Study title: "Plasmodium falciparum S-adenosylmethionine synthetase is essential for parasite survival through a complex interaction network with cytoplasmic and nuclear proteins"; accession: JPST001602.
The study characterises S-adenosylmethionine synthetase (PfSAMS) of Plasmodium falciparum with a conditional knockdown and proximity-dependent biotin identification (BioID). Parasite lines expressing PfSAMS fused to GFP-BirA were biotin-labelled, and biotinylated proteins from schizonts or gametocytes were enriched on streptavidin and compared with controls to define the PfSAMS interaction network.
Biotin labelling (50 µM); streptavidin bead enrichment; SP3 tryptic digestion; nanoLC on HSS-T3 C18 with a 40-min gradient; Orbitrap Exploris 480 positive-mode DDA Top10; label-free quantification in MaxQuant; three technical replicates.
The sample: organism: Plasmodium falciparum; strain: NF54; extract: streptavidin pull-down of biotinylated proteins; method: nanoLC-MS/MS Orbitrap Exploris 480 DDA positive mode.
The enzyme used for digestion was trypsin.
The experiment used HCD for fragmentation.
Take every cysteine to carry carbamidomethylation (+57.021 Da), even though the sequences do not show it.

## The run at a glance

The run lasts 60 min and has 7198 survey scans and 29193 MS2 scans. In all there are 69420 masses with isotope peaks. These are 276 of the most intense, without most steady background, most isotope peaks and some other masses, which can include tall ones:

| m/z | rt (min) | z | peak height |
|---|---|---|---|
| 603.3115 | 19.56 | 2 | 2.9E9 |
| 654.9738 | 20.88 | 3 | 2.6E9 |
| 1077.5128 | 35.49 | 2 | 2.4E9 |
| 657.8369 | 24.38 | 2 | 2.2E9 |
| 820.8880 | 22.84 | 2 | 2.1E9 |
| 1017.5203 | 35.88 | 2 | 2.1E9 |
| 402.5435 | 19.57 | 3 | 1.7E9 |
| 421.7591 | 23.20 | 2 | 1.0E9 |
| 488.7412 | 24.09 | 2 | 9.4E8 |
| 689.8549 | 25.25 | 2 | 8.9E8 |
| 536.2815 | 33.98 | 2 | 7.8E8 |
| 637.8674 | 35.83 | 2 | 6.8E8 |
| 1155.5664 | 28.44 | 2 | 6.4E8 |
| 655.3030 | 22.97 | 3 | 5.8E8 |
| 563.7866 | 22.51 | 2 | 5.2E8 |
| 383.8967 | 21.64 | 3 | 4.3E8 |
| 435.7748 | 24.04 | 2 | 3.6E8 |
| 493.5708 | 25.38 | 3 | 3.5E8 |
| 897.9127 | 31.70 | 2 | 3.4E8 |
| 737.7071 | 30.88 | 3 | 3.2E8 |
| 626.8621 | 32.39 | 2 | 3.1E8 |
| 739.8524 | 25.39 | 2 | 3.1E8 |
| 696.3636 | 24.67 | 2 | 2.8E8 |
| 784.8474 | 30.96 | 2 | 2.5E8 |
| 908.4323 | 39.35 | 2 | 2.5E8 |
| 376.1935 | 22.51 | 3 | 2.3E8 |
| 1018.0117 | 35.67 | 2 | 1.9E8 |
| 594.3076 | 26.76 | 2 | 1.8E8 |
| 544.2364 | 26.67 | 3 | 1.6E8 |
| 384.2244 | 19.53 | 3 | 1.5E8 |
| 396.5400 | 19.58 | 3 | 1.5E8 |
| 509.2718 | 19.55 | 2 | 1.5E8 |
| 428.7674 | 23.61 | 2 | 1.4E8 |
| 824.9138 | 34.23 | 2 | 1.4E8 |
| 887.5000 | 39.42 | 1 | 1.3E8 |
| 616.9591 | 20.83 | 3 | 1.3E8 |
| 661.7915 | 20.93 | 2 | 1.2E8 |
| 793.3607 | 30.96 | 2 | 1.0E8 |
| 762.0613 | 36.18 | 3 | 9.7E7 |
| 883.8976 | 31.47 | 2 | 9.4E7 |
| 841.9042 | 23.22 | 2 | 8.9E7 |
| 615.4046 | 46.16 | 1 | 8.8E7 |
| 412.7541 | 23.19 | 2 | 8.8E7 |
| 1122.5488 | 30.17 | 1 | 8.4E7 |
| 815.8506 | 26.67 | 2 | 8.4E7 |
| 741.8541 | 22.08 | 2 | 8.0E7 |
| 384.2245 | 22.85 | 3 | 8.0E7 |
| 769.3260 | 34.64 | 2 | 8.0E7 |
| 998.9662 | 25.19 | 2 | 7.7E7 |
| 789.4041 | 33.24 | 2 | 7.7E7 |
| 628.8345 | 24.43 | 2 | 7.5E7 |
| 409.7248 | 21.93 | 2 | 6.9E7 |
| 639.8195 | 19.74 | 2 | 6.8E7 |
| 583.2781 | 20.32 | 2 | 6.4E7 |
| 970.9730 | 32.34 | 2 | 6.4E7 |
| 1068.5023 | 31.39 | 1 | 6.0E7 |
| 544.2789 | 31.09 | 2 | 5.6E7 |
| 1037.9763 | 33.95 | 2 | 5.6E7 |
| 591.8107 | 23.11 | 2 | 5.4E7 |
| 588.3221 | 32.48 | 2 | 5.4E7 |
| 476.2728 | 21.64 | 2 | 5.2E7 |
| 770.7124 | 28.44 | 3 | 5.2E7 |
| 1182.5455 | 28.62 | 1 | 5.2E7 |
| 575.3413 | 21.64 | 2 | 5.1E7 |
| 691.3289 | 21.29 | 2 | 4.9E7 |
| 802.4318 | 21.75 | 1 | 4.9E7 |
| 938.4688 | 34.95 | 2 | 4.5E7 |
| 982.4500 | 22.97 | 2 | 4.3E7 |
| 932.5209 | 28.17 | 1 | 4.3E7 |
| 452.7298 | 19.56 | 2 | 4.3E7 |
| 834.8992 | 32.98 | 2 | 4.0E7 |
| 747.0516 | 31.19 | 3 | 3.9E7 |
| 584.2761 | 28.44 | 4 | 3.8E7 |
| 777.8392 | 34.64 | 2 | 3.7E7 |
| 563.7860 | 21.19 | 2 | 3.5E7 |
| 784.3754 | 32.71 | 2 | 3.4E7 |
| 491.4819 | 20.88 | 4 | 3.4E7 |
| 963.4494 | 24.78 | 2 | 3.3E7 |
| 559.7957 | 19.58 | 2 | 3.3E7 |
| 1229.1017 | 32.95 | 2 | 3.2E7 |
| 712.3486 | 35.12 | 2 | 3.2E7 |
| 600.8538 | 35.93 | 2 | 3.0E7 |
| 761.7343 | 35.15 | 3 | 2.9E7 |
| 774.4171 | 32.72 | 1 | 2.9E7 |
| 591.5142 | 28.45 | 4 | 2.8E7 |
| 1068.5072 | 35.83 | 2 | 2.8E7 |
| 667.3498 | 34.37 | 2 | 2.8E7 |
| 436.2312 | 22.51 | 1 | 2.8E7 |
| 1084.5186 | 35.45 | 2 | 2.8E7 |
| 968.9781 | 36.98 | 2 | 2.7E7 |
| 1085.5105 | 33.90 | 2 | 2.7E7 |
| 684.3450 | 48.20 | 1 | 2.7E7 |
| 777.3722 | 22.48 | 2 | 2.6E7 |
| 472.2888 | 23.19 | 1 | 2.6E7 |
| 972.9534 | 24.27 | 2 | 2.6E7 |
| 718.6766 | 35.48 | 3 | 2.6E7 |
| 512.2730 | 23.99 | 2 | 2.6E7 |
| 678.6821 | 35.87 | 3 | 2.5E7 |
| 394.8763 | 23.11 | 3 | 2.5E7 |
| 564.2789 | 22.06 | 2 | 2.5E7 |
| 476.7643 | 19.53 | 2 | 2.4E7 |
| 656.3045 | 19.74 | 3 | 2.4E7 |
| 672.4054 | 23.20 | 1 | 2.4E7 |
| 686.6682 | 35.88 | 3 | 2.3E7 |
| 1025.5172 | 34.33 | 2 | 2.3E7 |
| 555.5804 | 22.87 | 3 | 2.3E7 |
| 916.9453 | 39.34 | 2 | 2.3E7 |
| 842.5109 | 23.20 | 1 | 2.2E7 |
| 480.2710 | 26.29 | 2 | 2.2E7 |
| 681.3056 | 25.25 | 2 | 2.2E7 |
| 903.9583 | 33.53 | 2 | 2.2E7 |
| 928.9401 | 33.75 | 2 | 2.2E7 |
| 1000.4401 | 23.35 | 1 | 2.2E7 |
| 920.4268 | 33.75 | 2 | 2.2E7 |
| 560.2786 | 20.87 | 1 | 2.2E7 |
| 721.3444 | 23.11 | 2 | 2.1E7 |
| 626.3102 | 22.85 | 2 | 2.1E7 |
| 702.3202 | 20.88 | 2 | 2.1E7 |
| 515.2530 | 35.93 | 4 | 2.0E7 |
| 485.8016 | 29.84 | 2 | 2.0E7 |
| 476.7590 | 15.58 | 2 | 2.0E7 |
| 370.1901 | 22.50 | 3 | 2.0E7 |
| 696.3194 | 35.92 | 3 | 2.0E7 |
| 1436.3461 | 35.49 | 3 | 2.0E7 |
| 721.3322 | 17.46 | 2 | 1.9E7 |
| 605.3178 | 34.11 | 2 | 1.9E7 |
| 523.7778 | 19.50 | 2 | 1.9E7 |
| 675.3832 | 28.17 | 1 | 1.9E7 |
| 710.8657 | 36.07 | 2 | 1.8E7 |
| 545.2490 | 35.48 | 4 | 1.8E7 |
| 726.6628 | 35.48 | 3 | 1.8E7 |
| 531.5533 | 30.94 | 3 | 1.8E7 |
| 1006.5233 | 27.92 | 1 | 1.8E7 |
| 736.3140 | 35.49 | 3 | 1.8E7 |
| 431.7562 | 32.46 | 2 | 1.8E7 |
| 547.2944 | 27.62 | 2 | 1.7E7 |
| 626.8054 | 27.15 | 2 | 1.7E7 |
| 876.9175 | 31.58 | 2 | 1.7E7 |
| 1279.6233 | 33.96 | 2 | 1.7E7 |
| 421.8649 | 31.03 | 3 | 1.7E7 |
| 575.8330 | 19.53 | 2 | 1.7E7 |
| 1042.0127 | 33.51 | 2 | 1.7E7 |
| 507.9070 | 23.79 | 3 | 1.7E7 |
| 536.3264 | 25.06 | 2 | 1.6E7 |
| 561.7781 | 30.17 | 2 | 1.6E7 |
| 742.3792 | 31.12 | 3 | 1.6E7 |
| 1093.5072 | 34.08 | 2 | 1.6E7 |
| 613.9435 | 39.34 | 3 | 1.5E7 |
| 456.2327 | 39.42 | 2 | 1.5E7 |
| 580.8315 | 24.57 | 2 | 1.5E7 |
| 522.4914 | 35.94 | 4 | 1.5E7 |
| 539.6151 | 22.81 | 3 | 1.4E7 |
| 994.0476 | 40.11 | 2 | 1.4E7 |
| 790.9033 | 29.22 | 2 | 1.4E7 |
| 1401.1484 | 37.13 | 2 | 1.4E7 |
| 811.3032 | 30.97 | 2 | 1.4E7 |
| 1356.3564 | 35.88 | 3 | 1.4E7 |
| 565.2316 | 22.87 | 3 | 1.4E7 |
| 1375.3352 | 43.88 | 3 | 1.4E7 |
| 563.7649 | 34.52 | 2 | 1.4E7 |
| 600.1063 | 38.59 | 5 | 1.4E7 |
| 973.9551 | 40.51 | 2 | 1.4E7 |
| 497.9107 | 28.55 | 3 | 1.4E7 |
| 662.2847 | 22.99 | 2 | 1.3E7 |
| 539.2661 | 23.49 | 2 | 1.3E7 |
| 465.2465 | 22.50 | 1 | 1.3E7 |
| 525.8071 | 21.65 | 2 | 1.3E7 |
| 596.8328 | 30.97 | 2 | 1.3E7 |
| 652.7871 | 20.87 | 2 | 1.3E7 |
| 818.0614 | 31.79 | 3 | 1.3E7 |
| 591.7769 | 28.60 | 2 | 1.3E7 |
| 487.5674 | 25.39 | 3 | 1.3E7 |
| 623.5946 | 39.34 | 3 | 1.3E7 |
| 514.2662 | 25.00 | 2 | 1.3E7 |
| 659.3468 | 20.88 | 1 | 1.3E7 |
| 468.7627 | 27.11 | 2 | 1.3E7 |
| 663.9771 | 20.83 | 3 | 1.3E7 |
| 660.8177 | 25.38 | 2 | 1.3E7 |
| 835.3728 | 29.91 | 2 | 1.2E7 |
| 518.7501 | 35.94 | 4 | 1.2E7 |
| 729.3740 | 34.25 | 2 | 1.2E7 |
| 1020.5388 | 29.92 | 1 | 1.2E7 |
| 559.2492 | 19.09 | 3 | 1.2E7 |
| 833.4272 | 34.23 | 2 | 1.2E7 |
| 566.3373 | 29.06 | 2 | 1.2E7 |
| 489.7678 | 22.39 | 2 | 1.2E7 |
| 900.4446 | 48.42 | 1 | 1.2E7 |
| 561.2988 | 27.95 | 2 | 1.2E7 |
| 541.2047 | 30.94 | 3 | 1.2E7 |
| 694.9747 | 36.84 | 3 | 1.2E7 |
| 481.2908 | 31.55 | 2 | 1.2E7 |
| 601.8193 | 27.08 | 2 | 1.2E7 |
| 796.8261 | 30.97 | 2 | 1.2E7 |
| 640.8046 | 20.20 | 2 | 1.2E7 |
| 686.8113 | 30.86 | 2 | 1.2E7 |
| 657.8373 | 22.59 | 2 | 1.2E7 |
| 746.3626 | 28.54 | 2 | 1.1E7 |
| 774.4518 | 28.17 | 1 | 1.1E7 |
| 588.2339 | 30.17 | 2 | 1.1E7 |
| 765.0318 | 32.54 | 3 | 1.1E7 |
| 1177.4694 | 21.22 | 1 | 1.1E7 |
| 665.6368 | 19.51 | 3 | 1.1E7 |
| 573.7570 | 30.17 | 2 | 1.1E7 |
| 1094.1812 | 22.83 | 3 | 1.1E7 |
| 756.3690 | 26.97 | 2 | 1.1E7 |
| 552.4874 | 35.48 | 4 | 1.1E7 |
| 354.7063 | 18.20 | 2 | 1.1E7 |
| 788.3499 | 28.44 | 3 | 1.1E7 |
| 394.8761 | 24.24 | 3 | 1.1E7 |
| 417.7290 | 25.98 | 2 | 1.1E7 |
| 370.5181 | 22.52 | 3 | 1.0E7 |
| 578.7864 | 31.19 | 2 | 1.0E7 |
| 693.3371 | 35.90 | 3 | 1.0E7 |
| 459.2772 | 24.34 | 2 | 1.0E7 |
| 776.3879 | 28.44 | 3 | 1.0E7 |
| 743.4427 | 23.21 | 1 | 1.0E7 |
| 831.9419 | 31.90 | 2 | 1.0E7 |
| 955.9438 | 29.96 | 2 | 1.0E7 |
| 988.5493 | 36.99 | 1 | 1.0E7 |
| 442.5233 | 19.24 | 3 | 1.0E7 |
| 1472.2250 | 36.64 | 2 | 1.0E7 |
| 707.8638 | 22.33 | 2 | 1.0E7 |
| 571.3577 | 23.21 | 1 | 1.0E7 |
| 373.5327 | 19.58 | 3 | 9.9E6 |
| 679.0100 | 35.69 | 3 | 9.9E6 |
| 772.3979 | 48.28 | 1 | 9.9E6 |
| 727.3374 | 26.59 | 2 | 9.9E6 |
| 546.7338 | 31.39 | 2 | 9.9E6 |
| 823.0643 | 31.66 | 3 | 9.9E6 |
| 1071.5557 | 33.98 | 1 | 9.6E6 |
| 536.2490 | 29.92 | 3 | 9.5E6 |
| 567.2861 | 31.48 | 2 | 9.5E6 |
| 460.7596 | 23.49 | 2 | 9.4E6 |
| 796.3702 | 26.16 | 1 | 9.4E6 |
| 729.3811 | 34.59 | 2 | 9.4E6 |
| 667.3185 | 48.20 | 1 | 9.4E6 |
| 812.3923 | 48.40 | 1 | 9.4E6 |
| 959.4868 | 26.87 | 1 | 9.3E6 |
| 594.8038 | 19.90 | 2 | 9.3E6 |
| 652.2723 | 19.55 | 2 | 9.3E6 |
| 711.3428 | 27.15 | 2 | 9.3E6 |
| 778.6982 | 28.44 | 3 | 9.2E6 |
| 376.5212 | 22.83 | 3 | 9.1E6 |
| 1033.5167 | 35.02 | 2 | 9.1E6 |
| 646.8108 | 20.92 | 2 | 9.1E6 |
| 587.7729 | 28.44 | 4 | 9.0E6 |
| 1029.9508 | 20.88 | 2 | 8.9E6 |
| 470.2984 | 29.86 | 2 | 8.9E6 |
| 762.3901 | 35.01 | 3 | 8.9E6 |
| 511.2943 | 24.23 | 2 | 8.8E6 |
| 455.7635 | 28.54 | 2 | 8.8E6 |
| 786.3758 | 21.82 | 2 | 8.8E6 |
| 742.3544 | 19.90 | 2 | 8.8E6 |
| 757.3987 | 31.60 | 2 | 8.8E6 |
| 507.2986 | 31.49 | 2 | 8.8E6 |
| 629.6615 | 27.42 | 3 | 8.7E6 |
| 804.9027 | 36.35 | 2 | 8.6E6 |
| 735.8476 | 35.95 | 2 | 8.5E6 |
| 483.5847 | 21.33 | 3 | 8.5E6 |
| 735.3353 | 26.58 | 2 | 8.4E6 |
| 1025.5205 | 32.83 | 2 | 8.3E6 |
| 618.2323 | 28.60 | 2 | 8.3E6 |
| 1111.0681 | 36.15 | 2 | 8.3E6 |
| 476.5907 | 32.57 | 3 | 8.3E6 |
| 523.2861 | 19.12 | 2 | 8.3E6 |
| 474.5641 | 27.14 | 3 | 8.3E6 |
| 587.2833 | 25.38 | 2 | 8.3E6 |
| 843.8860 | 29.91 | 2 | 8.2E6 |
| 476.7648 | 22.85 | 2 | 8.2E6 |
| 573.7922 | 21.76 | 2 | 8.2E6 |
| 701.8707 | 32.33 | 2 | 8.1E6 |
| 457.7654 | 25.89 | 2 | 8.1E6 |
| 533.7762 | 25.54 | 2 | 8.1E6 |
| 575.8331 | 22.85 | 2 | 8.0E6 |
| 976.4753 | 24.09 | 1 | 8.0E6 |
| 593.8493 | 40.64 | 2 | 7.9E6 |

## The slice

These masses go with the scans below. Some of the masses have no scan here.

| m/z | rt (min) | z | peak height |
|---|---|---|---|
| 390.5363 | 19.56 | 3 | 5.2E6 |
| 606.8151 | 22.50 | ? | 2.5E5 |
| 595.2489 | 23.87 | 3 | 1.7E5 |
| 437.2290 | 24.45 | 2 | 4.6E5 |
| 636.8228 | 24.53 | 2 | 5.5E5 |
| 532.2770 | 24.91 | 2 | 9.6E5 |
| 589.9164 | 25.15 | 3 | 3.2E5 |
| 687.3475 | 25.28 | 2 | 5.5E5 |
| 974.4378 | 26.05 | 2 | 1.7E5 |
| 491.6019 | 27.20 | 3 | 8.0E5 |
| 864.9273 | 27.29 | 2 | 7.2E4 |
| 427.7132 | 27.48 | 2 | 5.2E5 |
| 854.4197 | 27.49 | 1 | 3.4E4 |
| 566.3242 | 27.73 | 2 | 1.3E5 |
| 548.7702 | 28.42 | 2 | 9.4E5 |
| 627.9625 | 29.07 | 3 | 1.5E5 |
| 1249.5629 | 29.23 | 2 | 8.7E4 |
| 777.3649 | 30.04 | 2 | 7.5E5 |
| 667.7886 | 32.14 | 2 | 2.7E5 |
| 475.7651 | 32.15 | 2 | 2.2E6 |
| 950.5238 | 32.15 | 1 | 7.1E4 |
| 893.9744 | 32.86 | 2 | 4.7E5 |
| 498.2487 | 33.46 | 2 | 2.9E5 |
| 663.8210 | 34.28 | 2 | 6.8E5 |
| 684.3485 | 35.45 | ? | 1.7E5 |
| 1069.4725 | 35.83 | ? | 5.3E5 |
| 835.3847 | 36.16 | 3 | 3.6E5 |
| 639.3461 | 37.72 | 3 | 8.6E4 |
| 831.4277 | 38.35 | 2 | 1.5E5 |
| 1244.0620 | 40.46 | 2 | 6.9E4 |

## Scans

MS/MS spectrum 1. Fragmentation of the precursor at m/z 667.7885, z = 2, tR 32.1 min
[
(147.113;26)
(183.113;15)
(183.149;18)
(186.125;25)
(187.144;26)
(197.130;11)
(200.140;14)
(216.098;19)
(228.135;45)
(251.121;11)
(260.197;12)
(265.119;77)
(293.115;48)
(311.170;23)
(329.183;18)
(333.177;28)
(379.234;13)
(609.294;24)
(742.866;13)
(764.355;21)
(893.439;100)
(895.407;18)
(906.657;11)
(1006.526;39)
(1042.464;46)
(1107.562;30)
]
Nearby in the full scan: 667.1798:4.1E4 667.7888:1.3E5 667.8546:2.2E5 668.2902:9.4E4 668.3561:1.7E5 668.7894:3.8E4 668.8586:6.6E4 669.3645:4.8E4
Interpretation: YEFMDMEEIK [very high, 99%]
Peak labels:
[
(147.113;26) [y1]
(183.113;15) [unknown]
(183.149;18) [unknown]
(186.125;25) [unknown]
(187.144;26) [unknown]
(197.130;11) [unknown]
(200.140;14) [unknown]
(216.098;19) [unknown]
(228.135;45) [unknown]
(251.121;11) [unknown]
(260.197;12) [y2]
(265.119;77) [a2]
(293.115;48) [b2]
(311.170;23) [unknown]
(329.183;18) [unknown]
(333.177;28) [unknown]
(379.234;13) [unknown]
(609.294;24) [unknown]
(742.866;13) [unknown]
(764.355;21) [y6]
(893.439;100) [unknown]
(895.407;18) [y7]
(906.657;11) [unknown]
(1006.526;39) [unknown]
(1042.464;46) [y8]
(1107.562;30) [unknown]
]
Apparently also in the isolation window: LNTIGNLFEGEK (2+, m/z 667.85): 228.14 b2, 329.18 b3, 333.18 y3, 609.29 y5, 893.44 y8, 1006.53 y9

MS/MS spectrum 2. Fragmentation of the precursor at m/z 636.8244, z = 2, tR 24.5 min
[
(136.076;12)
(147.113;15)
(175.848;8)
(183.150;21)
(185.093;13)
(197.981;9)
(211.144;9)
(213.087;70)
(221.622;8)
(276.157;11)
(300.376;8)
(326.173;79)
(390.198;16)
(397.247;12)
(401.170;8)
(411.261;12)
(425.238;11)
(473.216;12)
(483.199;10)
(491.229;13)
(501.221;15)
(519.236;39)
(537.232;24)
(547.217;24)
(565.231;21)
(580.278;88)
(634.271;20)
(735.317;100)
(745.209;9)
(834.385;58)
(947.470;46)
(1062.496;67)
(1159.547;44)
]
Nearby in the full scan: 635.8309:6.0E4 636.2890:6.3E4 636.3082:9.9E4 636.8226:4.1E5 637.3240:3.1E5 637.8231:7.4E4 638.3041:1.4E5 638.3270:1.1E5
Interpretation: IPDLVTDENEK [very high, 99%]
Peak labels:
[
(136.076;12) [unknown]
(147.113;15) [y1]
(175.848;8) [unknown]
(183.150;21) [a2]
(185.093;13) [internal-PD-CO]
(197.981;9) [unknown]
(211.144;9) [b2]
(213.087;70) [internal-PD]
(221.622;8) [unknown]
(276.157;11) [y2]
(300.376;8) [unknown]
(326.173;79) [b3]
(390.198;16) [y3]
(397.247;12) [unknown]
(401.170;8) [unknown]
(411.261;12) [unknown]
(425.238;11) [internal-PDLV]
(473.216;12) [unknown]
(483.199;10) [unknown]
(491.229;13) [unknown]
(501.221;15) [unknown]
(519.236;39) [y4]
(537.232;24) [unknown]
(547.217;24) [unknown]
(565.231;21) [unknown]
(580.278;88) [y10 2+]
(634.271;20) [y5]
(735.317;100) [y6]
(745.209;9) [unknown]
(834.385;58) [y7]
(947.470;46) [y8]
(1062.496;67) [y9]
(1159.547;44) [y10]
]

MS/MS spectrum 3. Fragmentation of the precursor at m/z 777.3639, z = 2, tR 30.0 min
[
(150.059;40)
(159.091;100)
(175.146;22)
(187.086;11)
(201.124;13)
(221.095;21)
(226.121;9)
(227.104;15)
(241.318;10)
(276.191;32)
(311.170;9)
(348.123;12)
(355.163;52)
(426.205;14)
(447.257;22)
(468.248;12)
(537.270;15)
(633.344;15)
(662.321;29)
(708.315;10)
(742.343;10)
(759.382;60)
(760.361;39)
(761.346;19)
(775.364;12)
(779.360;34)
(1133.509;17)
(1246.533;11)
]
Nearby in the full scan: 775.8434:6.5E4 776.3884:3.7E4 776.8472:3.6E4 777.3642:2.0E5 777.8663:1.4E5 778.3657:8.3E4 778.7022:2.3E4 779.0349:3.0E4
Interpretation: DKDTTFAPEQISAM [high, 90%]
Peak labels:
[
(150.059;40) [y1]
(159.091;100) [unknown]
(175.146;22) [unknown]
(187.086;11) [unknown]
(201.124;13) [unknown]
(221.095;21) [y2]
(226.121;9) [b2-H2O]
(227.104;15) [b2-NH3]
(241.318;10) [unknown]
(276.191;32) [unknown]
(311.170;9) [unknown]
(348.123;12) [unknown]
(355.163;52) [internal-PEQ]
(426.205;14) [unknown]
(447.257;22) [unknown]
(468.248;12) [internal-PEQI]
(537.270;15) [unknown]
(633.344;15) [unknown]
(662.321;29) [unknown]
(708.315;10) [b6]
(742.343;10) [unknown]
(759.382;60) [unknown]
(760.361;39) [unknown]
(761.346;19) [b7-H2O]
(775.364;12) [y7]
(779.360;34) [b7]
(1133.509;17) [b10]
(1246.533;11) [unknown]
]

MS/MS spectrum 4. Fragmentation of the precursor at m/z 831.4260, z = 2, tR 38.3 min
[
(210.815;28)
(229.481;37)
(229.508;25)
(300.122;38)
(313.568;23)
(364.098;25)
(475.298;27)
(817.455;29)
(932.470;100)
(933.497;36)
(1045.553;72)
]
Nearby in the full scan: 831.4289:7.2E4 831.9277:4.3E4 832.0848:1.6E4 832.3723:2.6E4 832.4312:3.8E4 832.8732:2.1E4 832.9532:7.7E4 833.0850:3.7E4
Interpretation: FGPSDLIDINDLTNK [low, 60%]; or none of these [low, 40%]
Peak labels:
[
(210.815;28) [unknown]
(229.481;37) [unknown]
(229.508;25) [unknown]
(300.122;38) [internal-PSD]
(313.568;23) [unknown]
(364.098;25) [unknown]
(475.298;27) [unknown]
(817.455;29) [y7]
(932.470;100) [y8]
(933.497;36) [unknown]
(1045.553;72) [y9]
]

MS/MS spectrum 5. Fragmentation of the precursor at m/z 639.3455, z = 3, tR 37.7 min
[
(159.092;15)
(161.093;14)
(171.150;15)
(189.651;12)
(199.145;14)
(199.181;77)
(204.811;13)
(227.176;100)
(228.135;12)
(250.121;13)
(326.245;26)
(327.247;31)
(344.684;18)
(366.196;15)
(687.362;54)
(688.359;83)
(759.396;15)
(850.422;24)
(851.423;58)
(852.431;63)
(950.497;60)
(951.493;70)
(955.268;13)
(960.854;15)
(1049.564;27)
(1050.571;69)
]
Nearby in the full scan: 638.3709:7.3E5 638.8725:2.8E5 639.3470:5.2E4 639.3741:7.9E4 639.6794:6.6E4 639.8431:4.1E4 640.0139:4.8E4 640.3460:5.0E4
Interpretation: no reliable match

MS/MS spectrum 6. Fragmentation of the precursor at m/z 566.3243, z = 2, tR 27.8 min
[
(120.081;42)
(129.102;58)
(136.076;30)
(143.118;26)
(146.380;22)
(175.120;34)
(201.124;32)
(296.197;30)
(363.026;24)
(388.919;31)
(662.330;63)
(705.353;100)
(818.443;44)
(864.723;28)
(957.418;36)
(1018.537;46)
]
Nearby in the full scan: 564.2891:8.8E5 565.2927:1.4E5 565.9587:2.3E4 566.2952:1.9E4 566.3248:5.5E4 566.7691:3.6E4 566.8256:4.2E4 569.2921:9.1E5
Interpretation: ISLISNSEIR [high, 95%]
Peak labels:
[
(120.081;42) [unknown]
(129.102;58) [unknown]
(136.076;30) [unknown]
(143.118;26) [unknown]
(146.380;22) [unknown]
(175.120;34) [y1]
(201.124;32) [b2]
(296.197;30) [b3-H2O]
(363.026;24) [unknown]
(388.919;31) [unknown]
(662.330;63) [unknown]
(705.353;100) [y6]
(818.443;44) [y7]
(864.723;28) [unknown]
(957.418;36) [unknown]
(1018.537;46) [y9]
]

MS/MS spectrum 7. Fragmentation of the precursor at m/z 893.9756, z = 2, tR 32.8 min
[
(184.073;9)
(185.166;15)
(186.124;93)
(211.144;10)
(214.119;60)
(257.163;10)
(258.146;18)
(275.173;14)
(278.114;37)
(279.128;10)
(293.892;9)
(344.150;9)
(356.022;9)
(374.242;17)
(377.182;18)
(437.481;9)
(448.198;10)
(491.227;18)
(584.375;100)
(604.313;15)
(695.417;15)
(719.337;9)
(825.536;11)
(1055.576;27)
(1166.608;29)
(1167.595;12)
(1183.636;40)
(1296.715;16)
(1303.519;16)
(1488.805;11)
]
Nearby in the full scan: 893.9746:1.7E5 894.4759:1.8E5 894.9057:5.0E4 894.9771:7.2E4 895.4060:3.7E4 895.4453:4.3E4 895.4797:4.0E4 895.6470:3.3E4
Interpretation: NVYNIQDDIQPLVQK [very high, 99%]
Peak labels:
[
(184.073;9) [unknown]
(185.166;15) [unknown]
(186.124;93) [a2]
(211.144;10) [internal-PL]
(214.119;60) [b2]
(257.163;10) [y2-H2O]
(258.146;18) [y2-NH3]
(275.173;14) [y2]
(278.114;37) [internal-YN]
(279.128;10) [unknown]
(293.892;9) [unknown]
(344.150;9) [unknown]
(356.022;9) [unknown]
(374.242;17) [y3]
(377.182;18) [b3]
(437.481;9) [unknown]
(448.198;10) [unknown]
(491.227;18) [b4]
(584.375;100) [y5]
(604.313;15) [b5]
(695.417;15) [y6-NH3]
(719.337;9) [unknown]
(825.536;11) [unknown]
(1055.576;27) [y9]
(1166.608;29) [y10-NH3]
(1167.595;12) [unknown]
(1183.636;40) [y10]
(1296.715;16) [y11]
(1303.519;16) [unknown]
(1488.805;11) [unknown]
]

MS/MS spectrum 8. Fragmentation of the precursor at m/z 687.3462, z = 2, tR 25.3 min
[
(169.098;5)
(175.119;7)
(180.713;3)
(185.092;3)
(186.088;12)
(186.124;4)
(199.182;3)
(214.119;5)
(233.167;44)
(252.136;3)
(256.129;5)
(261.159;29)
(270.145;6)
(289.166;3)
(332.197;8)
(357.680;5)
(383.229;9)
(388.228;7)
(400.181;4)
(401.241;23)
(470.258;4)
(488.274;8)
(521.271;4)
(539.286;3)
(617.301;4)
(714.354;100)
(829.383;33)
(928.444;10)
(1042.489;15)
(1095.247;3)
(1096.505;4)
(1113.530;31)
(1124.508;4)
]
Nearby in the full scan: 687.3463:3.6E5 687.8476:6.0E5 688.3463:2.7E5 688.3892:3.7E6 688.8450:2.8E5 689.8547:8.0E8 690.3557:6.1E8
Interpretation: FLANVDPNDVNR [very high, 99%]
Peak labels:
[
(169.098;5) [unknown]
(175.119;7) [y1]
(180.713;3) [unknown]
(185.092;3) [unknown]
(186.088;12) [internal-AN]
(186.124;4) [internal-NV-CO]
(199.182;3) [unknown]
(214.119;5) [internal-NV]
(233.167;44) [a2]
(252.136;3) [unknown]
(256.129;5) [unknown]
(261.159;29) [b2]
(270.145;6) [unknown]
(289.166;3) [y2]
(332.197;8) [b3]
(357.680;5) [y6 2+]
(383.229;9) [unknown]
(388.228;7) [y3]
(400.181;4) [internal-ANVD]
(401.241;23) [unknown]
(470.258;4) [unknown]
(488.274;8) [unknown]
(521.271;4) [unknown]
(539.286;3) [unknown]
(617.301;4) [y5]
(714.354;100) [y6]
(829.383;33) [y7]
(928.444;10) [y8]
(1042.489;15) [y9]
(1095.247;3) [unknown]
(1096.505;4) [y10-NH3]
(1113.530;31) [y10]
(1124.508;4) [unknown]
]

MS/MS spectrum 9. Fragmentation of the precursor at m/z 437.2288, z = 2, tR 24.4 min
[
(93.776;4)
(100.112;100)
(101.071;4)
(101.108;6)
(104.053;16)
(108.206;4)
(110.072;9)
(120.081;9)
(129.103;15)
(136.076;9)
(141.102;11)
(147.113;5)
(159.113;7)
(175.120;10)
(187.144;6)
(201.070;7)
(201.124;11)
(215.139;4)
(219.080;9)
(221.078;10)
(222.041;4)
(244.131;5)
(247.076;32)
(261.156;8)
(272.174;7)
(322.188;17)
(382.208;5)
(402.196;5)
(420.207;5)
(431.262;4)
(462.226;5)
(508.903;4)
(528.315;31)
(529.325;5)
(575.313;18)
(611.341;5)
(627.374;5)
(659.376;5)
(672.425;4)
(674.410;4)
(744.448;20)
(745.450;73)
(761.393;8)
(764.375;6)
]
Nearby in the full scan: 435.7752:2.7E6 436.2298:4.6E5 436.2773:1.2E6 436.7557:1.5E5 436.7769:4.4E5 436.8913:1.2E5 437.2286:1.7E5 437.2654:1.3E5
Interpretation: MDVPGLNK [very high, 99%]
Peak labels:
[
(93.776;4) [unknown]
(100.112;100) [unknown]
(101.071;4) [unknown]
(101.108;6) [imm. K]
(104.053;16) [imm. M]
(108.206;4) [unknown]
(110.072;9) [unknown]
(120.081;9) [unknown]
(129.103;15) [y1-H2O]
(136.076;9) [unknown]
(141.102;11) [unknown]
(147.113;5) [y1]
(159.113;7) [unknown]
(175.120;10) [unknown]
(187.144;6) [unknown]
(201.070;7) [unknown]
(201.124;11) [unknown]
(215.139;4) [unknown]
(219.080;9) [a2]
(221.078;10) [unknown]
(222.041;4) [unknown]
(244.131;5) [y2-NH3]
(247.076;32) [b2]
(261.156;8) [y2]
(272.174;7) [unknown]
(322.188;17) [unknown]
(382.208;5) [internal-PGLN]
(402.196;5) [unknown]
(420.207;5) [unknown]
(431.262;4) [y4]
(462.226;5) [unknown]
(508.903;4) [unknown]
(528.315;31) [y5]
(529.325;5) [unknown]
(575.313;18) [unknown]
(611.341;5) [unknown]
(627.374;5) [unknown]
(659.376;5) [unknown]
(672.425;4) [unknown]
(674.410;4) [unknown]
(744.448;20) [unknown]
(745.450;73) [unknown]
(761.393;8) [unknown]
(764.375;6) [unknown]
]

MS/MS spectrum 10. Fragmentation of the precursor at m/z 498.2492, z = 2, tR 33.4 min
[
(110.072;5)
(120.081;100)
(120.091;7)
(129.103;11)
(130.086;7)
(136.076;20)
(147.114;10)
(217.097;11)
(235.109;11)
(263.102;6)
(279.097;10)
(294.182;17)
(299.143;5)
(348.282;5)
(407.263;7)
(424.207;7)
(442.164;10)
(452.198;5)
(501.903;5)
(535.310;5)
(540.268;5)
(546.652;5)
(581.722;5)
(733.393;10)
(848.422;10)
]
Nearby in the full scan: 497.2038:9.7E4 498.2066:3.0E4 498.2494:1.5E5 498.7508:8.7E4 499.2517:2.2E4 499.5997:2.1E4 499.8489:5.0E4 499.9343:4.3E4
Interpretation: FDYYLFK [very high, 99%]
Peak labels:
[
(110.072;5) [unknown]
(120.081;100) [imm. F]
(120.091;7) [unknown]
(129.103;11) [y1-H2O]
(130.086;7) [y1-NH3]
(136.076;20) [imm. Y]
(147.114;10) [y1]
(217.097;11) [unknown]
(235.109;11) [a2]
(263.102;6) [b2]
(279.097;10) [internal-DY]
(294.182;17) [y2]
(299.143;5) [unknown]
(348.282;5) [unknown]
(407.263;7) [y3]
(424.207;7) [unknown]
(442.164;10) [internal-DYY]
(452.198;5) [unknown]
(501.903;5) [unknown]
(535.310;5) [unknown]
(540.268;5) [unknown]
(546.652;5) [unknown]
(581.722;5) [unknown]
(733.393;10) [y5]
(848.422;10) [y6]
]

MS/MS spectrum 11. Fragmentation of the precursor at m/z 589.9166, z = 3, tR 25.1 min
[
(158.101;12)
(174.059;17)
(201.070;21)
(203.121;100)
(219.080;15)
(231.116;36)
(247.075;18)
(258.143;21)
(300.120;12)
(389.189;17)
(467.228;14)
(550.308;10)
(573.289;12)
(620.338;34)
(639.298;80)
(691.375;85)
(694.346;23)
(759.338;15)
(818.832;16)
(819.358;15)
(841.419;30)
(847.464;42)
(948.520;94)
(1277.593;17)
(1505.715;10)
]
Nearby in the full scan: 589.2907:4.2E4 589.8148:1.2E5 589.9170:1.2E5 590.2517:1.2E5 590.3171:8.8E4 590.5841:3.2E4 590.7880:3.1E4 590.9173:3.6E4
Interpretation: MDEDPSDHFNIYER [high, 90%]
Peak labels:
[
(158.101;12) [unknown]
(174.059;17) [unknown]
(201.070;21) [unknown]
(203.121;100) [unknown]
(219.080;15) [a2]
(231.116;36) [unknown]
(247.075;18) [b2]
(258.143;21) [unknown]
(300.120;12) [internal-DPS]
(389.189;17) [unknown]
(467.228;14) [y3]
(550.308;10) [unknown]
(573.289;12) [unknown]
(620.338;34) [unknown]
(639.298;80) [y10 2+]
(691.375;85) [unknown]
(694.346;23) [y5]
(759.338;15) [unknown]
(818.832;16) [y13 2+]
(819.358;15) [unknown]
(841.419;30) [y6]
(847.464;42) [unknown]
(948.520;94) [unknown]
(1277.593;17) [y10]
(1505.715;10) [unknown]
]

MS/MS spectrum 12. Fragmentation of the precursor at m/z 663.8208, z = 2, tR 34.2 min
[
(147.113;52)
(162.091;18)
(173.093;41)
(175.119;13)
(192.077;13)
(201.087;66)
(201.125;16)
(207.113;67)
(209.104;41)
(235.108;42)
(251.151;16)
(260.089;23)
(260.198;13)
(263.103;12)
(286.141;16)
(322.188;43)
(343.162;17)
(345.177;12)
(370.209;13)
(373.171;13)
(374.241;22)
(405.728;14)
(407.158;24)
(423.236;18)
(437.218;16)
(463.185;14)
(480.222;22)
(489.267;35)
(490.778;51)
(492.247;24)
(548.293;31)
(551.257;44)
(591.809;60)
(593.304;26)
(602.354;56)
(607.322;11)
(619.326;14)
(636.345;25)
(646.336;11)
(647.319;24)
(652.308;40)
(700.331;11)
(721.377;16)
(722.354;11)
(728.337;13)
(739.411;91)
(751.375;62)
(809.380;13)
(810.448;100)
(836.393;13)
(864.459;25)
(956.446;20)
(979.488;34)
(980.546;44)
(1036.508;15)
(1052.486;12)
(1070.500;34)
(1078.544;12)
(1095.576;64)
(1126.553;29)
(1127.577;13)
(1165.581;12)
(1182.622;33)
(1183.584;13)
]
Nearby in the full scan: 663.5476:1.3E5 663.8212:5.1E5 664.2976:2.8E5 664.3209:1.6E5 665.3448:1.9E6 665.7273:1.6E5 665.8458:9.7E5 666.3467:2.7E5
Interpretation: AEFDIVNDFTR [very high, 99%]
Peak labels:
[
(147.113;52) [unknown]
(162.091;18) [unknown]
(173.093;41) [a2]
(175.119;13) [y1]
(192.077;13) [unknown]
(201.087;66) [b2]
(201.125;16) [unknown]
(207.113;67) [unknown]
(209.104;41) [unknown]
(235.108;42) [unknown]
(251.151;16) [unknown]
(260.089;23) [unknown]
(260.198;13) [unknown]
(263.103;12) [unknown]
(286.141;16) [unknown]
(322.188;43) [unknown]
(343.162;17) [unknown]
(345.177;12) [unknown]
(370.209;13) [unknown]
(373.171;13) [unknown]
(374.241;22) [unknown]
(405.728;14) [unknown]
(407.158;24) [unknown]
(423.236;18) [y3]
(437.218;16) [unknown]
(463.185;14) [b4]
(480.222;22) [unknown]
(489.267;35) [unknown]
(490.778;51) [unknown]
(492.247;24) [unknown]
(548.293;31) [unknown]
(551.257;44) [unknown]
(591.809;60) [unknown]
(593.304;26) [unknown]
(602.354;56) [unknown]
(607.322;11) [unknown]
(619.326;14) [unknown]
(636.345;25) [unknown]
(646.336;11) [unknown]
(647.319;24) [unknown]
(652.308;40) [y5]
(700.331;11) [unknown]
(721.377;16) [unknown]
(722.354;11) [unknown]
(728.337;13) [unknown]
(739.411;91) [unknown]
(751.375;62) [y6]
(809.380;13) [unknown]
(810.448;100) [unknown]
(836.393;13) [unknown]
(864.459;25) [y7]
(956.446;20) [unknown]
(979.488;34) [y8]
(980.546;44) [unknown]
(1036.508;15) [unknown]
(1052.486;12) [unknown]
(1070.500;34) [unknown]
(1078.544;12) [unknown]
(1095.576;64) [unknown]
(1126.553;29) [y9]
(1127.577;13) [unknown]
(1165.581;12) [unknown]
(1182.622;33) [unknown]
(1183.584;13) [unknown]
]

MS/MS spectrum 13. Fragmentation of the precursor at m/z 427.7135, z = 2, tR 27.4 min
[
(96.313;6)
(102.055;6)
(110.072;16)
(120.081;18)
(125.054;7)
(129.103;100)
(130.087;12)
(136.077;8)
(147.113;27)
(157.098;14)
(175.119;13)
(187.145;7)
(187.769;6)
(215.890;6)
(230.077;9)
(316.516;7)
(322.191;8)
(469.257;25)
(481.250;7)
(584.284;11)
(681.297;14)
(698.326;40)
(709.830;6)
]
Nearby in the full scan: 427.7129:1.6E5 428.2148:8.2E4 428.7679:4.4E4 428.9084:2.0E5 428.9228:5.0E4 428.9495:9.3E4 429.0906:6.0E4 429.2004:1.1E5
Interpretation: GVNDFFR [very high, 99%]
Peak labels:
[
(96.313;6) [unknown]
(102.055;6) [unknown]
(110.072;16) [unknown]
(120.081;18) [imm. F]
(125.054;7) [unknown]
(129.103;100) [a2]
(130.087;12) [unknown]
(136.077;8) [unknown]
(147.113;27) [unknown]
(157.098;14) [b2]
(175.119;13) [y1]
(187.145;7) [unknown]
(187.769;6) [unknown]
(215.890;6) [unknown]
(230.077;9) [internal-ND]
(316.516;7) [unknown]
(322.191;8) [y2]
(469.257;25) [y3]
(481.250;7) [unknown]
(584.284;11) [y4]
(681.297;14) [y5-NH3]
(698.326;40) [y5]
(709.830;6) [unknown]
]

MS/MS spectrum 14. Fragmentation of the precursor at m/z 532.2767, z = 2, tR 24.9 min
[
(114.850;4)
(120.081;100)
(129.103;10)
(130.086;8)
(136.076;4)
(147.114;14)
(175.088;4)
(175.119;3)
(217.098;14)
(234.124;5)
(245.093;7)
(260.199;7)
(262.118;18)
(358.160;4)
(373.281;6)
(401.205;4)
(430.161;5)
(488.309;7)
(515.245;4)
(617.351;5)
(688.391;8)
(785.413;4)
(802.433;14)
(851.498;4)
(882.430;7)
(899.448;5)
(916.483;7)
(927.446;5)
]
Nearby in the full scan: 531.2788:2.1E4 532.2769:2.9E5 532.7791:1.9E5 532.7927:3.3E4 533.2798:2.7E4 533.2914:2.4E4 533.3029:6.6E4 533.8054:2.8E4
Interpretation: FNNAEDLIK [very high, 99%]
Peak labels:
[
(114.850;4) [unknown]
(120.081;100) [imm. F]
(129.103;10) [y1-H2O]
(130.086;8) [y1-NH3]
(136.076;4) [unknown]
(147.114;14) [y1]
(175.088;4) [unknown]
(175.119;3) [unknown]
(217.098;14) [unknown]
(234.124;5) [a2]
(245.093;7) [b2-NH3]
(260.199;7) [y2]
(262.118;18) [b2]
(358.160;4) [internal-EDL]
(373.281;6) [y3]
(401.205;4) [unknown]
(430.161;5) [internal-NAED]
(488.309;7) [y4]
(515.245;4) [unknown]
(617.351;5) [y5]
(688.391;8) [y6]
(785.413;4) [y7-NH3]
(802.433;14) [y7]
(851.498;4) [unknown]
(882.430;7) [unknown]
(899.448;5) [y8-NH3]
(916.483;7) [y8]
(927.446;5) [unknown]
]

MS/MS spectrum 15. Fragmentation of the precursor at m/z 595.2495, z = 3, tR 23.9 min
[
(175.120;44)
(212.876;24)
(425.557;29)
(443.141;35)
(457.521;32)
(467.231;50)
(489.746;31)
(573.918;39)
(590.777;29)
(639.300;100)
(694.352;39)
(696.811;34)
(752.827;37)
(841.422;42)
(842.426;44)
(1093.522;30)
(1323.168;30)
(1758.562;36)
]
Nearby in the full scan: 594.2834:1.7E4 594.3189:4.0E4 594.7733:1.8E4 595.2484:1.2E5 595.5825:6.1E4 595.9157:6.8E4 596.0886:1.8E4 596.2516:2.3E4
Against scan 11, the neutral mass is about 16.00 Da heavier. Shared peaks include that scan's y3, y5, y6 and y10 2+.
Interpretation: M[Oxidation]DEDPSDHFNIYER [very high, 99%]
Peak labels:
[
(175.120;44) [y1]
(212.876;24) [unknown]
(425.557;29) [unknown]
(443.141;35) [b4-CH4SO]
(457.521;32) [unknown]
(467.231;50) [y3]
(489.746;31) [y7 2+]
(573.918;39) [precursor-CH4SO 3+]
(590.777;29) [y9 2+]
(639.300;100) [y10 2+]
(694.352;39) [y5]
(696.811;34) [y11 2+]
(752.827;37) [y12-NH3 2+]
(841.422;42) [y6]
(842.426;44) [y6 iso1]
(1093.522;30) [y8]
(1323.168;30) [unknown]
(1758.562;36) [unknown]
]

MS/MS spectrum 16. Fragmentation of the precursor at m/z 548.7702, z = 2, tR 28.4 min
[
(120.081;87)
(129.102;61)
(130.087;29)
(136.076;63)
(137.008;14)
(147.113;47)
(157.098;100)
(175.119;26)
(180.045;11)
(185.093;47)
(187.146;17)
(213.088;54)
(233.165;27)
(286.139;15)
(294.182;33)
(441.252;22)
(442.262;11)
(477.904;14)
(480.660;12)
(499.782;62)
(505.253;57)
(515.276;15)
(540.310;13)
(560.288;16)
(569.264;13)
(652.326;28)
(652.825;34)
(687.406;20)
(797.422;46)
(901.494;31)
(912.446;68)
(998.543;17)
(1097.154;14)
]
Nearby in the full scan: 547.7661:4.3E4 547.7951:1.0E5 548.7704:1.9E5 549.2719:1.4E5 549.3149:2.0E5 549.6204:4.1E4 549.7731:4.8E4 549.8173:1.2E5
Interpretation: SPDGAEVFFK [very high, 99%]
Peak labels:
[
(120.081;87) [imm. F]
(129.102;61) [y1-H2O]
(130.087;29) [y1-NH3]
(136.076;63) [unknown]
(137.008;14) [unknown]
(147.113;47) [y1]
(157.098;100) [a2]
(175.119;26) [unknown]
(180.045;11) [unknown]
(185.093;47) [b2]
(187.146;17) [unknown]
(213.088;54) [internal-PD]
(233.165;27) [unknown]
(286.139;15) [unknown]
(294.182;33) [y2]
(441.252;22) [y3]
(442.262;11) [unknown]
(477.904;14) [unknown]
(480.660;12) [unknown]
(499.782;62) [unknown]
(505.253;57) [y9 2+]
(515.276;15) [unknown]
(540.310;13) [unknown]
(560.288;16) [unknown]
(569.264;13) [unknown]
(652.326;28) [unknown]
(652.825;34) [unknown]
(687.406;20) [unknown]
(797.422;46) [y7]
(901.494;31) [unknown]
(912.446;68) [y8]
(998.543;17) [unknown]
(1097.154;14) [unknown]
]

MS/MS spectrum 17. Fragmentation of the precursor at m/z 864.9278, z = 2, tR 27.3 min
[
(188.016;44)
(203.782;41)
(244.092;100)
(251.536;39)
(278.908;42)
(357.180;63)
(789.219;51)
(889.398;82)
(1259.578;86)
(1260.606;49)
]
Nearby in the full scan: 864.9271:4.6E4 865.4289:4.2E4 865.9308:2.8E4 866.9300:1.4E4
Interpretation: ENIIEQLNEQQNEK [high, 90%]
Peak labels:
[
(188.016;44) [unknown]
(203.782;41) [unknown]
(244.092;100) [b2]
(251.536;39) [unknown]
(278.908;42) [unknown]
(357.180;63) [b3]
(789.219;51) [unknown]
(889.398;82) [y7]
(1259.578;86) [y10]
(1260.606;49) [unknown]
]

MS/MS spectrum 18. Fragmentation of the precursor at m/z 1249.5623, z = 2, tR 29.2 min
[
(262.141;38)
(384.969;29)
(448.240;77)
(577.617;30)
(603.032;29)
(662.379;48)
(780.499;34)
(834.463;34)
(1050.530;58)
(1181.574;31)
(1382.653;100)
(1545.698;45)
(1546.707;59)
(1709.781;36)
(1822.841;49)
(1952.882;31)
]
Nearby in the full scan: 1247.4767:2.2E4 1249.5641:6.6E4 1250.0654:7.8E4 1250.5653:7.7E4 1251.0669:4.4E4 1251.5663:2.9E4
Interpretation: LMSSQENYYSNMSETATLSVDK [high, 90%]
Peak labels:
[
(262.141;38) [y2]
(384.969;29) [unknown]
(448.240;77) [y4]
(577.617;30) [unknown]
(603.032;29) [unknown]
(662.379;48) [y6]
(780.499;34) [unknown]
(834.463;34) [y8]
(1050.530;58) [y10]
(1181.574;31) [y11]
(1382.653;100) [y13]
(1545.698;45) [y14]
(1546.707;59) [y14 iso1]
(1709.781;36) [unknown]
(1822.841;49) [y16]
(1952.882;31) [unknown]
]

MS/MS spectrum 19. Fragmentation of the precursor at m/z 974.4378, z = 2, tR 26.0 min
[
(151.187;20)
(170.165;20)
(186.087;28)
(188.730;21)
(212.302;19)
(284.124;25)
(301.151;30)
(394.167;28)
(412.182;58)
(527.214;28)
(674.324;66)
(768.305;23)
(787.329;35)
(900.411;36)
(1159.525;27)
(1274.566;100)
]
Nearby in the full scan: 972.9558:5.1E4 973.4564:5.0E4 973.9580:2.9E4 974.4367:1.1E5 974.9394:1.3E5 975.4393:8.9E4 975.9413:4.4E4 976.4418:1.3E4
Interpretation: NADNKEDLTSADPEGQIM [high, 90%]
Peak labels:
[
(151.187;20) [unknown]
(170.165;20) [unknown]
(186.087;28) [b2]
(188.730;21) [unknown]
(212.302;19) [unknown]
(284.124;25) [internal-ADP]
(301.151;30) [unknown]
(394.167;28) [unknown]
(412.182;58) [unknown]
(527.214;28) [unknown]
(674.324;66) [y6]
(768.305;23) [unknown]
(787.329;35) [b7]
(900.411;36) [b8]
(1159.525;27) [b11]
(1274.566;100) [b12]
]

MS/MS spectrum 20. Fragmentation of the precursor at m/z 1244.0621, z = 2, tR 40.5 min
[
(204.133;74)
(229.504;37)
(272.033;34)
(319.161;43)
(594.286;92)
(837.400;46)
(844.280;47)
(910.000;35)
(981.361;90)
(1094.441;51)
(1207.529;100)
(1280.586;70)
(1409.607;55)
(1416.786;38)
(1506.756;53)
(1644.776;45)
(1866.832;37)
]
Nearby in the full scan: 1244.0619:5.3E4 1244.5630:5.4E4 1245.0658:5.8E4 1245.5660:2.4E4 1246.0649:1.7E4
Interpretation: CPSCEN[Ammonia-loss]LHLISDQLGWFQDGK [very low, 35%]; or none of these [moderate, 65%]
Peak labels:
[
(204.133;74) [y2]
(229.504;37) [unknown]
(272.033;34) [unknown]
(319.161;43) [y3]
(594.286;92) [y5]
(837.400;46) [y7]
(844.280;47) [b7]
(910.000;35) [unknown]
(981.361;90) [b8]
(1094.441;51) [b9]
(1207.529;100) [b10]
(1280.586;70) [y11]
(1409.607;55) [b12]
(1416.786;38) [unknown]
(1506.756;53) [y13]
(1644.776;45) [unknown]
(1866.832;37) [unknown]
]

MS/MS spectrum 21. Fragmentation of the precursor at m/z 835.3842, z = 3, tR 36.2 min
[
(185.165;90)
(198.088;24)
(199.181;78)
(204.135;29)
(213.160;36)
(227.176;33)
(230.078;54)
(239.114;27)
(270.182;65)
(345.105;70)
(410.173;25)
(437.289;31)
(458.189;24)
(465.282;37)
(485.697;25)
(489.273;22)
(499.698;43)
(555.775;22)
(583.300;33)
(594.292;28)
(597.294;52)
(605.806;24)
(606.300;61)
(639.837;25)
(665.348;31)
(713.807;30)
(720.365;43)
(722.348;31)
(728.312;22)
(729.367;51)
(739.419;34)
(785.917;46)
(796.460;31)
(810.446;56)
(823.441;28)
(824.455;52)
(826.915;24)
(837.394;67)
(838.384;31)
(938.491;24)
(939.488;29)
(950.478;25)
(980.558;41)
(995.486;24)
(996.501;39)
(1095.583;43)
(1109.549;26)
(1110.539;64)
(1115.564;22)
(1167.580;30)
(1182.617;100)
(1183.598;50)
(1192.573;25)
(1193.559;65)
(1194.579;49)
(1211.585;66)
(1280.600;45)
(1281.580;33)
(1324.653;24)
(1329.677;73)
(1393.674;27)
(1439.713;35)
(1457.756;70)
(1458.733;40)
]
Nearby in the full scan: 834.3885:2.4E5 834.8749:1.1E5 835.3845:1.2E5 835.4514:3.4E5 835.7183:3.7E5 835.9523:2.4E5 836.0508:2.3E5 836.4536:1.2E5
Interpretation: CPSCENLHLISDQLGWFQDGK [high, 90%]
Peak labels:
[
(185.165;90) [unknown]
(198.088;24) [unknown]
(199.181;78) [unknown]
(204.135;29) [y2]
(213.160;36) [unknown]
(227.176;33) [unknown]
(230.078;54) [unknown]
(239.114;27) [unknown]
(270.182;65) [unknown]
(345.105;70) [unknown]
(410.173;25) [unknown]
(437.289;31) [unknown]
(458.189;24) [unknown]
(465.282;37) [unknown]
(485.697;25) [unknown]
(489.273;22) [unknown]
(499.698;43) [b8 2+]
(555.775;22) [unknown]
(583.300;33) [unknown]
(594.292;28) [y5]
(597.294;52) [y10 2+]
(605.806;24) [unknown]
(606.300;61) [unknown]
(639.837;25) [unknown]
(665.348;31) [unknown]
(713.807;30) [b12 2+]
(720.365;43) [unknown]
(722.348;31) [unknown]
(728.312;22) [unknown]
(729.367;51) [unknown]
(739.419;34) [unknown]
(785.917;46) [unknown]
(796.460;31) [unknown]
(810.446;56) [unknown]
(823.441;28) [unknown]
(824.455;52) [unknown]
(826.915;24) [unknown]
(837.394;67) [y7]
(838.384;31) [unknown]
(938.491;24) [unknown]
(939.488;29) [unknown]
(950.478;25) [y8]
(980.558;41) [unknown]
(995.486;24) [unknown]
(996.501;39) [unknown]
(1095.583;43) [unknown]
(1109.549;26) [unknown]
(1110.539;64) [unknown]
(1115.564;22) [unknown]
(1167.580;30) [unknown]
(1182.617;100) [unknown]
(1183.598;50) [unknown]
(1192.573;25) [unknown]
(1193.559;65) [y10]
(1194.579;49) [unknown]
(1211.585;66) [unknown]
(1280.600;45) [y11]
(1281.580;33) [unknown]
(1324.653;24) [unknown]
(1329.677;73) [unknown]
(1393.674;27) [y12]
(1439.713;35) [unknown]
(1457.756;70) [unknown]
(1458.733;40) [unknown]
]

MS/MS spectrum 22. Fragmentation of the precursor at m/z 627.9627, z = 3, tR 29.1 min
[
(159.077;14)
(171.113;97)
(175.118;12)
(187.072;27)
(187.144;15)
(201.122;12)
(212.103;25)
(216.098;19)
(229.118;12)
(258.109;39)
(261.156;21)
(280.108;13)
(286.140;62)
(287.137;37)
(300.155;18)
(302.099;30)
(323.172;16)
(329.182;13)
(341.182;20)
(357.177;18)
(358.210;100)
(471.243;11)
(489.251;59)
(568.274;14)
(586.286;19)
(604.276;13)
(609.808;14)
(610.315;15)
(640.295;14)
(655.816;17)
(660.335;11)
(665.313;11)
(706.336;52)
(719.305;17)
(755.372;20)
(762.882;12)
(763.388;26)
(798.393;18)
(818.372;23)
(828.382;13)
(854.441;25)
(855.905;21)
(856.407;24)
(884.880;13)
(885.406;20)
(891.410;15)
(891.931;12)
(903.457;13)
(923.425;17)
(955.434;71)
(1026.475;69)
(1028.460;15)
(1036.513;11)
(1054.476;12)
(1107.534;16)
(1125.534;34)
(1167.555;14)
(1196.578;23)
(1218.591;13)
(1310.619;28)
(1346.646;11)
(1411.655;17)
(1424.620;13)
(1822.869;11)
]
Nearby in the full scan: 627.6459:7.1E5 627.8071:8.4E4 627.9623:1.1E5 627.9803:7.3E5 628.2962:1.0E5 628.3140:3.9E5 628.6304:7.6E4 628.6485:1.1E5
Interpretation: IDCFQSDIDKLENER [high, 85%]; or none of these [very low, 15%]
Peak labels:
[
(159.077;14) [unknown]
(171.113;97) [unknown]
(175.118;12) [y1]
(187.072;27) [unknown]
(187.144;15) [unknown]
(201.122;12) [a2]
(212.103;25) [unknown]
(216.098;19) [unknown]
(229.118;12) [b2]
(258.109;39) [unknown]
(261.156;21) [unknown]
(280.108;13) [unknown]
(286.140;62) [unknown]
(287.137;37) [y2-NH3]
(300.155;18) [unknown]
(302.099;30) [unknown]
(323.172;16) [unknown]
(329.182;13) [unknown]
(341.182;20) [unknown]
(357.177;18) [unknown]
(358.210;100) [unknown]
(471.243;11) [unknown]
(489.251;59) [unknown]
(568.274;14) [unknown]
(586.286;19) [unknown]
(604.276;13) [unknown]
(609.808;14) [y10 2+]
(610.315;15) [y10 2+ iso1]
(640.295;14) [unknown]
(655.816;17) [unknown]
(660.335;11) [y5]
(665.313;11) [y11-NH3 2+]
(706.336;52) [unknown]
(719.305;17) [unknown]
(755.372;20) [unknown]
(762.882;12) [unknown]
(763.388;26) [unknown]
(798.393;18) [unknown]
(818.372;23) [y13-H2O 2+]
(828.382;13) [unknown]
(854.441;25) [unknown]
(855.905;21) [unknown]
(856.407;24) [unknown]
(884.880;13) [y14 2+]
(885.406;20) [unknown]
(891.410;15) [unknown]
(891.931;12) [unknown]
(903.457;13) [y7]
(923.425;17) [unknown]
(955.434;71) [unknown]
(1026.475;69) [unknown]
(1028.460;15) [unknown]
(1036.513;11) [unknown]
(1054.476;12) [unknown]
(1107.534;16) [unknown]
(1125.534;34) [unknown]
(1167.555;14) [unknown]
(1196.578;23) [unknown]
(1218.591;13) [y10]
(1310.619;28) [unknown]
(1346.646;11) [y11]
(1411.655;17) [unknown]
(1424.620;13) [unknown]
(1822.869;11) [unknown]
]

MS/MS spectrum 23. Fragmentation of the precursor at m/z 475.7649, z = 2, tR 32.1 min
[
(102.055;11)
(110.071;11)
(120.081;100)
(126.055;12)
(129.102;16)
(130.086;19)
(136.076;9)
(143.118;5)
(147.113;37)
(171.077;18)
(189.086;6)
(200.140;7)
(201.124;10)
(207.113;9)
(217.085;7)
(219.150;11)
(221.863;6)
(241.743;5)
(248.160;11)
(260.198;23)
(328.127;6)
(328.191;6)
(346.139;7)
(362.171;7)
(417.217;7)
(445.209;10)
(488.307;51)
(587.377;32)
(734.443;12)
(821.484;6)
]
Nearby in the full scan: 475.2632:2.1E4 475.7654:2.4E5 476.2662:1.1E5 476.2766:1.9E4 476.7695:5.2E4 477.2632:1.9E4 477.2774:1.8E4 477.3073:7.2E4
Interpretation: ESFVDIIK [very high, 99%]
Peak labels:
[
(102.055;11) [a1]
(110.071;11) [unknown]
(120.081;100) [imm. F]
(126.055;12) [unknown]
(129.102;16) [y1-H2O]
(130.086;19) [y1-NH3]
(136.076;9) [unknown]
(143.118;5) [unknown]
(147.113;37) [y1]
(171.077;18) [unknown]
(189.086;6) [a2]
(200.140;7) [unknown]
(201.124;10) [unknown]
(207.113;9) [unknown]
(217.085;7) [b2]
(219.150;11) [unknown]
(221.863;6) [unknown]
(241.743;5) [unknown]
(248.160;11) [unknown]
(260.198;23) [y2]
(328.127;6) [unknown]
(328.191;6) [unknown]
(346.139;7) [b3-H2O]
(362.171;7) [internal-FVD]
(417.217;7) [unknown]
(445.209;10) [b4-H2O]
(488.307;51) [y4]
(587.377;32) [y5]
(734.443;12) [y6]
(821.484;6) [y7]
]

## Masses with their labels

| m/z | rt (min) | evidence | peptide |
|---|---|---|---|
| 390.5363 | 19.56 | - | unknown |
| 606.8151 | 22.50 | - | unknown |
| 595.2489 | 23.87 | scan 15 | M[Oxidation]DEDPSDHFNIYER |
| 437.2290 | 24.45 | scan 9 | MDVPGLNK |
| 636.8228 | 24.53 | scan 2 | IPDLVTDENEK |
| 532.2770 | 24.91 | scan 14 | FNNAEDLIK |
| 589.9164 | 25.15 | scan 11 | MDEDPSDHFNIYER |
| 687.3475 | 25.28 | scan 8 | FLANVDPNDVNR |
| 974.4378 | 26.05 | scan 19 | NADNKEDLTSADPEGQIM |
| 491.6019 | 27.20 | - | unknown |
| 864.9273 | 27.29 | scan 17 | ENIIEQLNEQQNEK |
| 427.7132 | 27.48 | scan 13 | GVNDFFR |
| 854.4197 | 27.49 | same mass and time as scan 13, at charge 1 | GVNDFFR |
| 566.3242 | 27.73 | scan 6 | ISLISNSEIR |
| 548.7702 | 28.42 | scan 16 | SPDGAEVFFK |
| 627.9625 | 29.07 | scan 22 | IDCFQSDIDKLENER |
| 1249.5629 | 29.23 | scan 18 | LMSSQENYYSNMSETATLSVDK |
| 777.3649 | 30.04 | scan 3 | DKDTTFAPEQISAM |
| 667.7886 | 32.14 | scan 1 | YEFMDMEEIK |
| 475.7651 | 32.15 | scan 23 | ESFVDIIK |
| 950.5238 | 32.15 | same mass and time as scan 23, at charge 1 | ESFVDIIK |
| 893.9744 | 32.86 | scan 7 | NVYNIQDDIQPLVQK |
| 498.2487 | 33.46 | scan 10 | FDYYLFK |
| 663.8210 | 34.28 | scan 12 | AEFDIVNDFTR |
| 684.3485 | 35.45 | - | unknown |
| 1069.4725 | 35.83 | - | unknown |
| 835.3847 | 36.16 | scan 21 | CPSCENLHLISDQLGWFQDGK |
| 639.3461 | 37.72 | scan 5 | unknown |
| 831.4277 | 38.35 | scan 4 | FGPSDLIDINDLTNK (uncertain) |
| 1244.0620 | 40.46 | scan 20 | CPSCEN[Ammonia-loss]LHLISDQLGWFQDGK (only a guess) |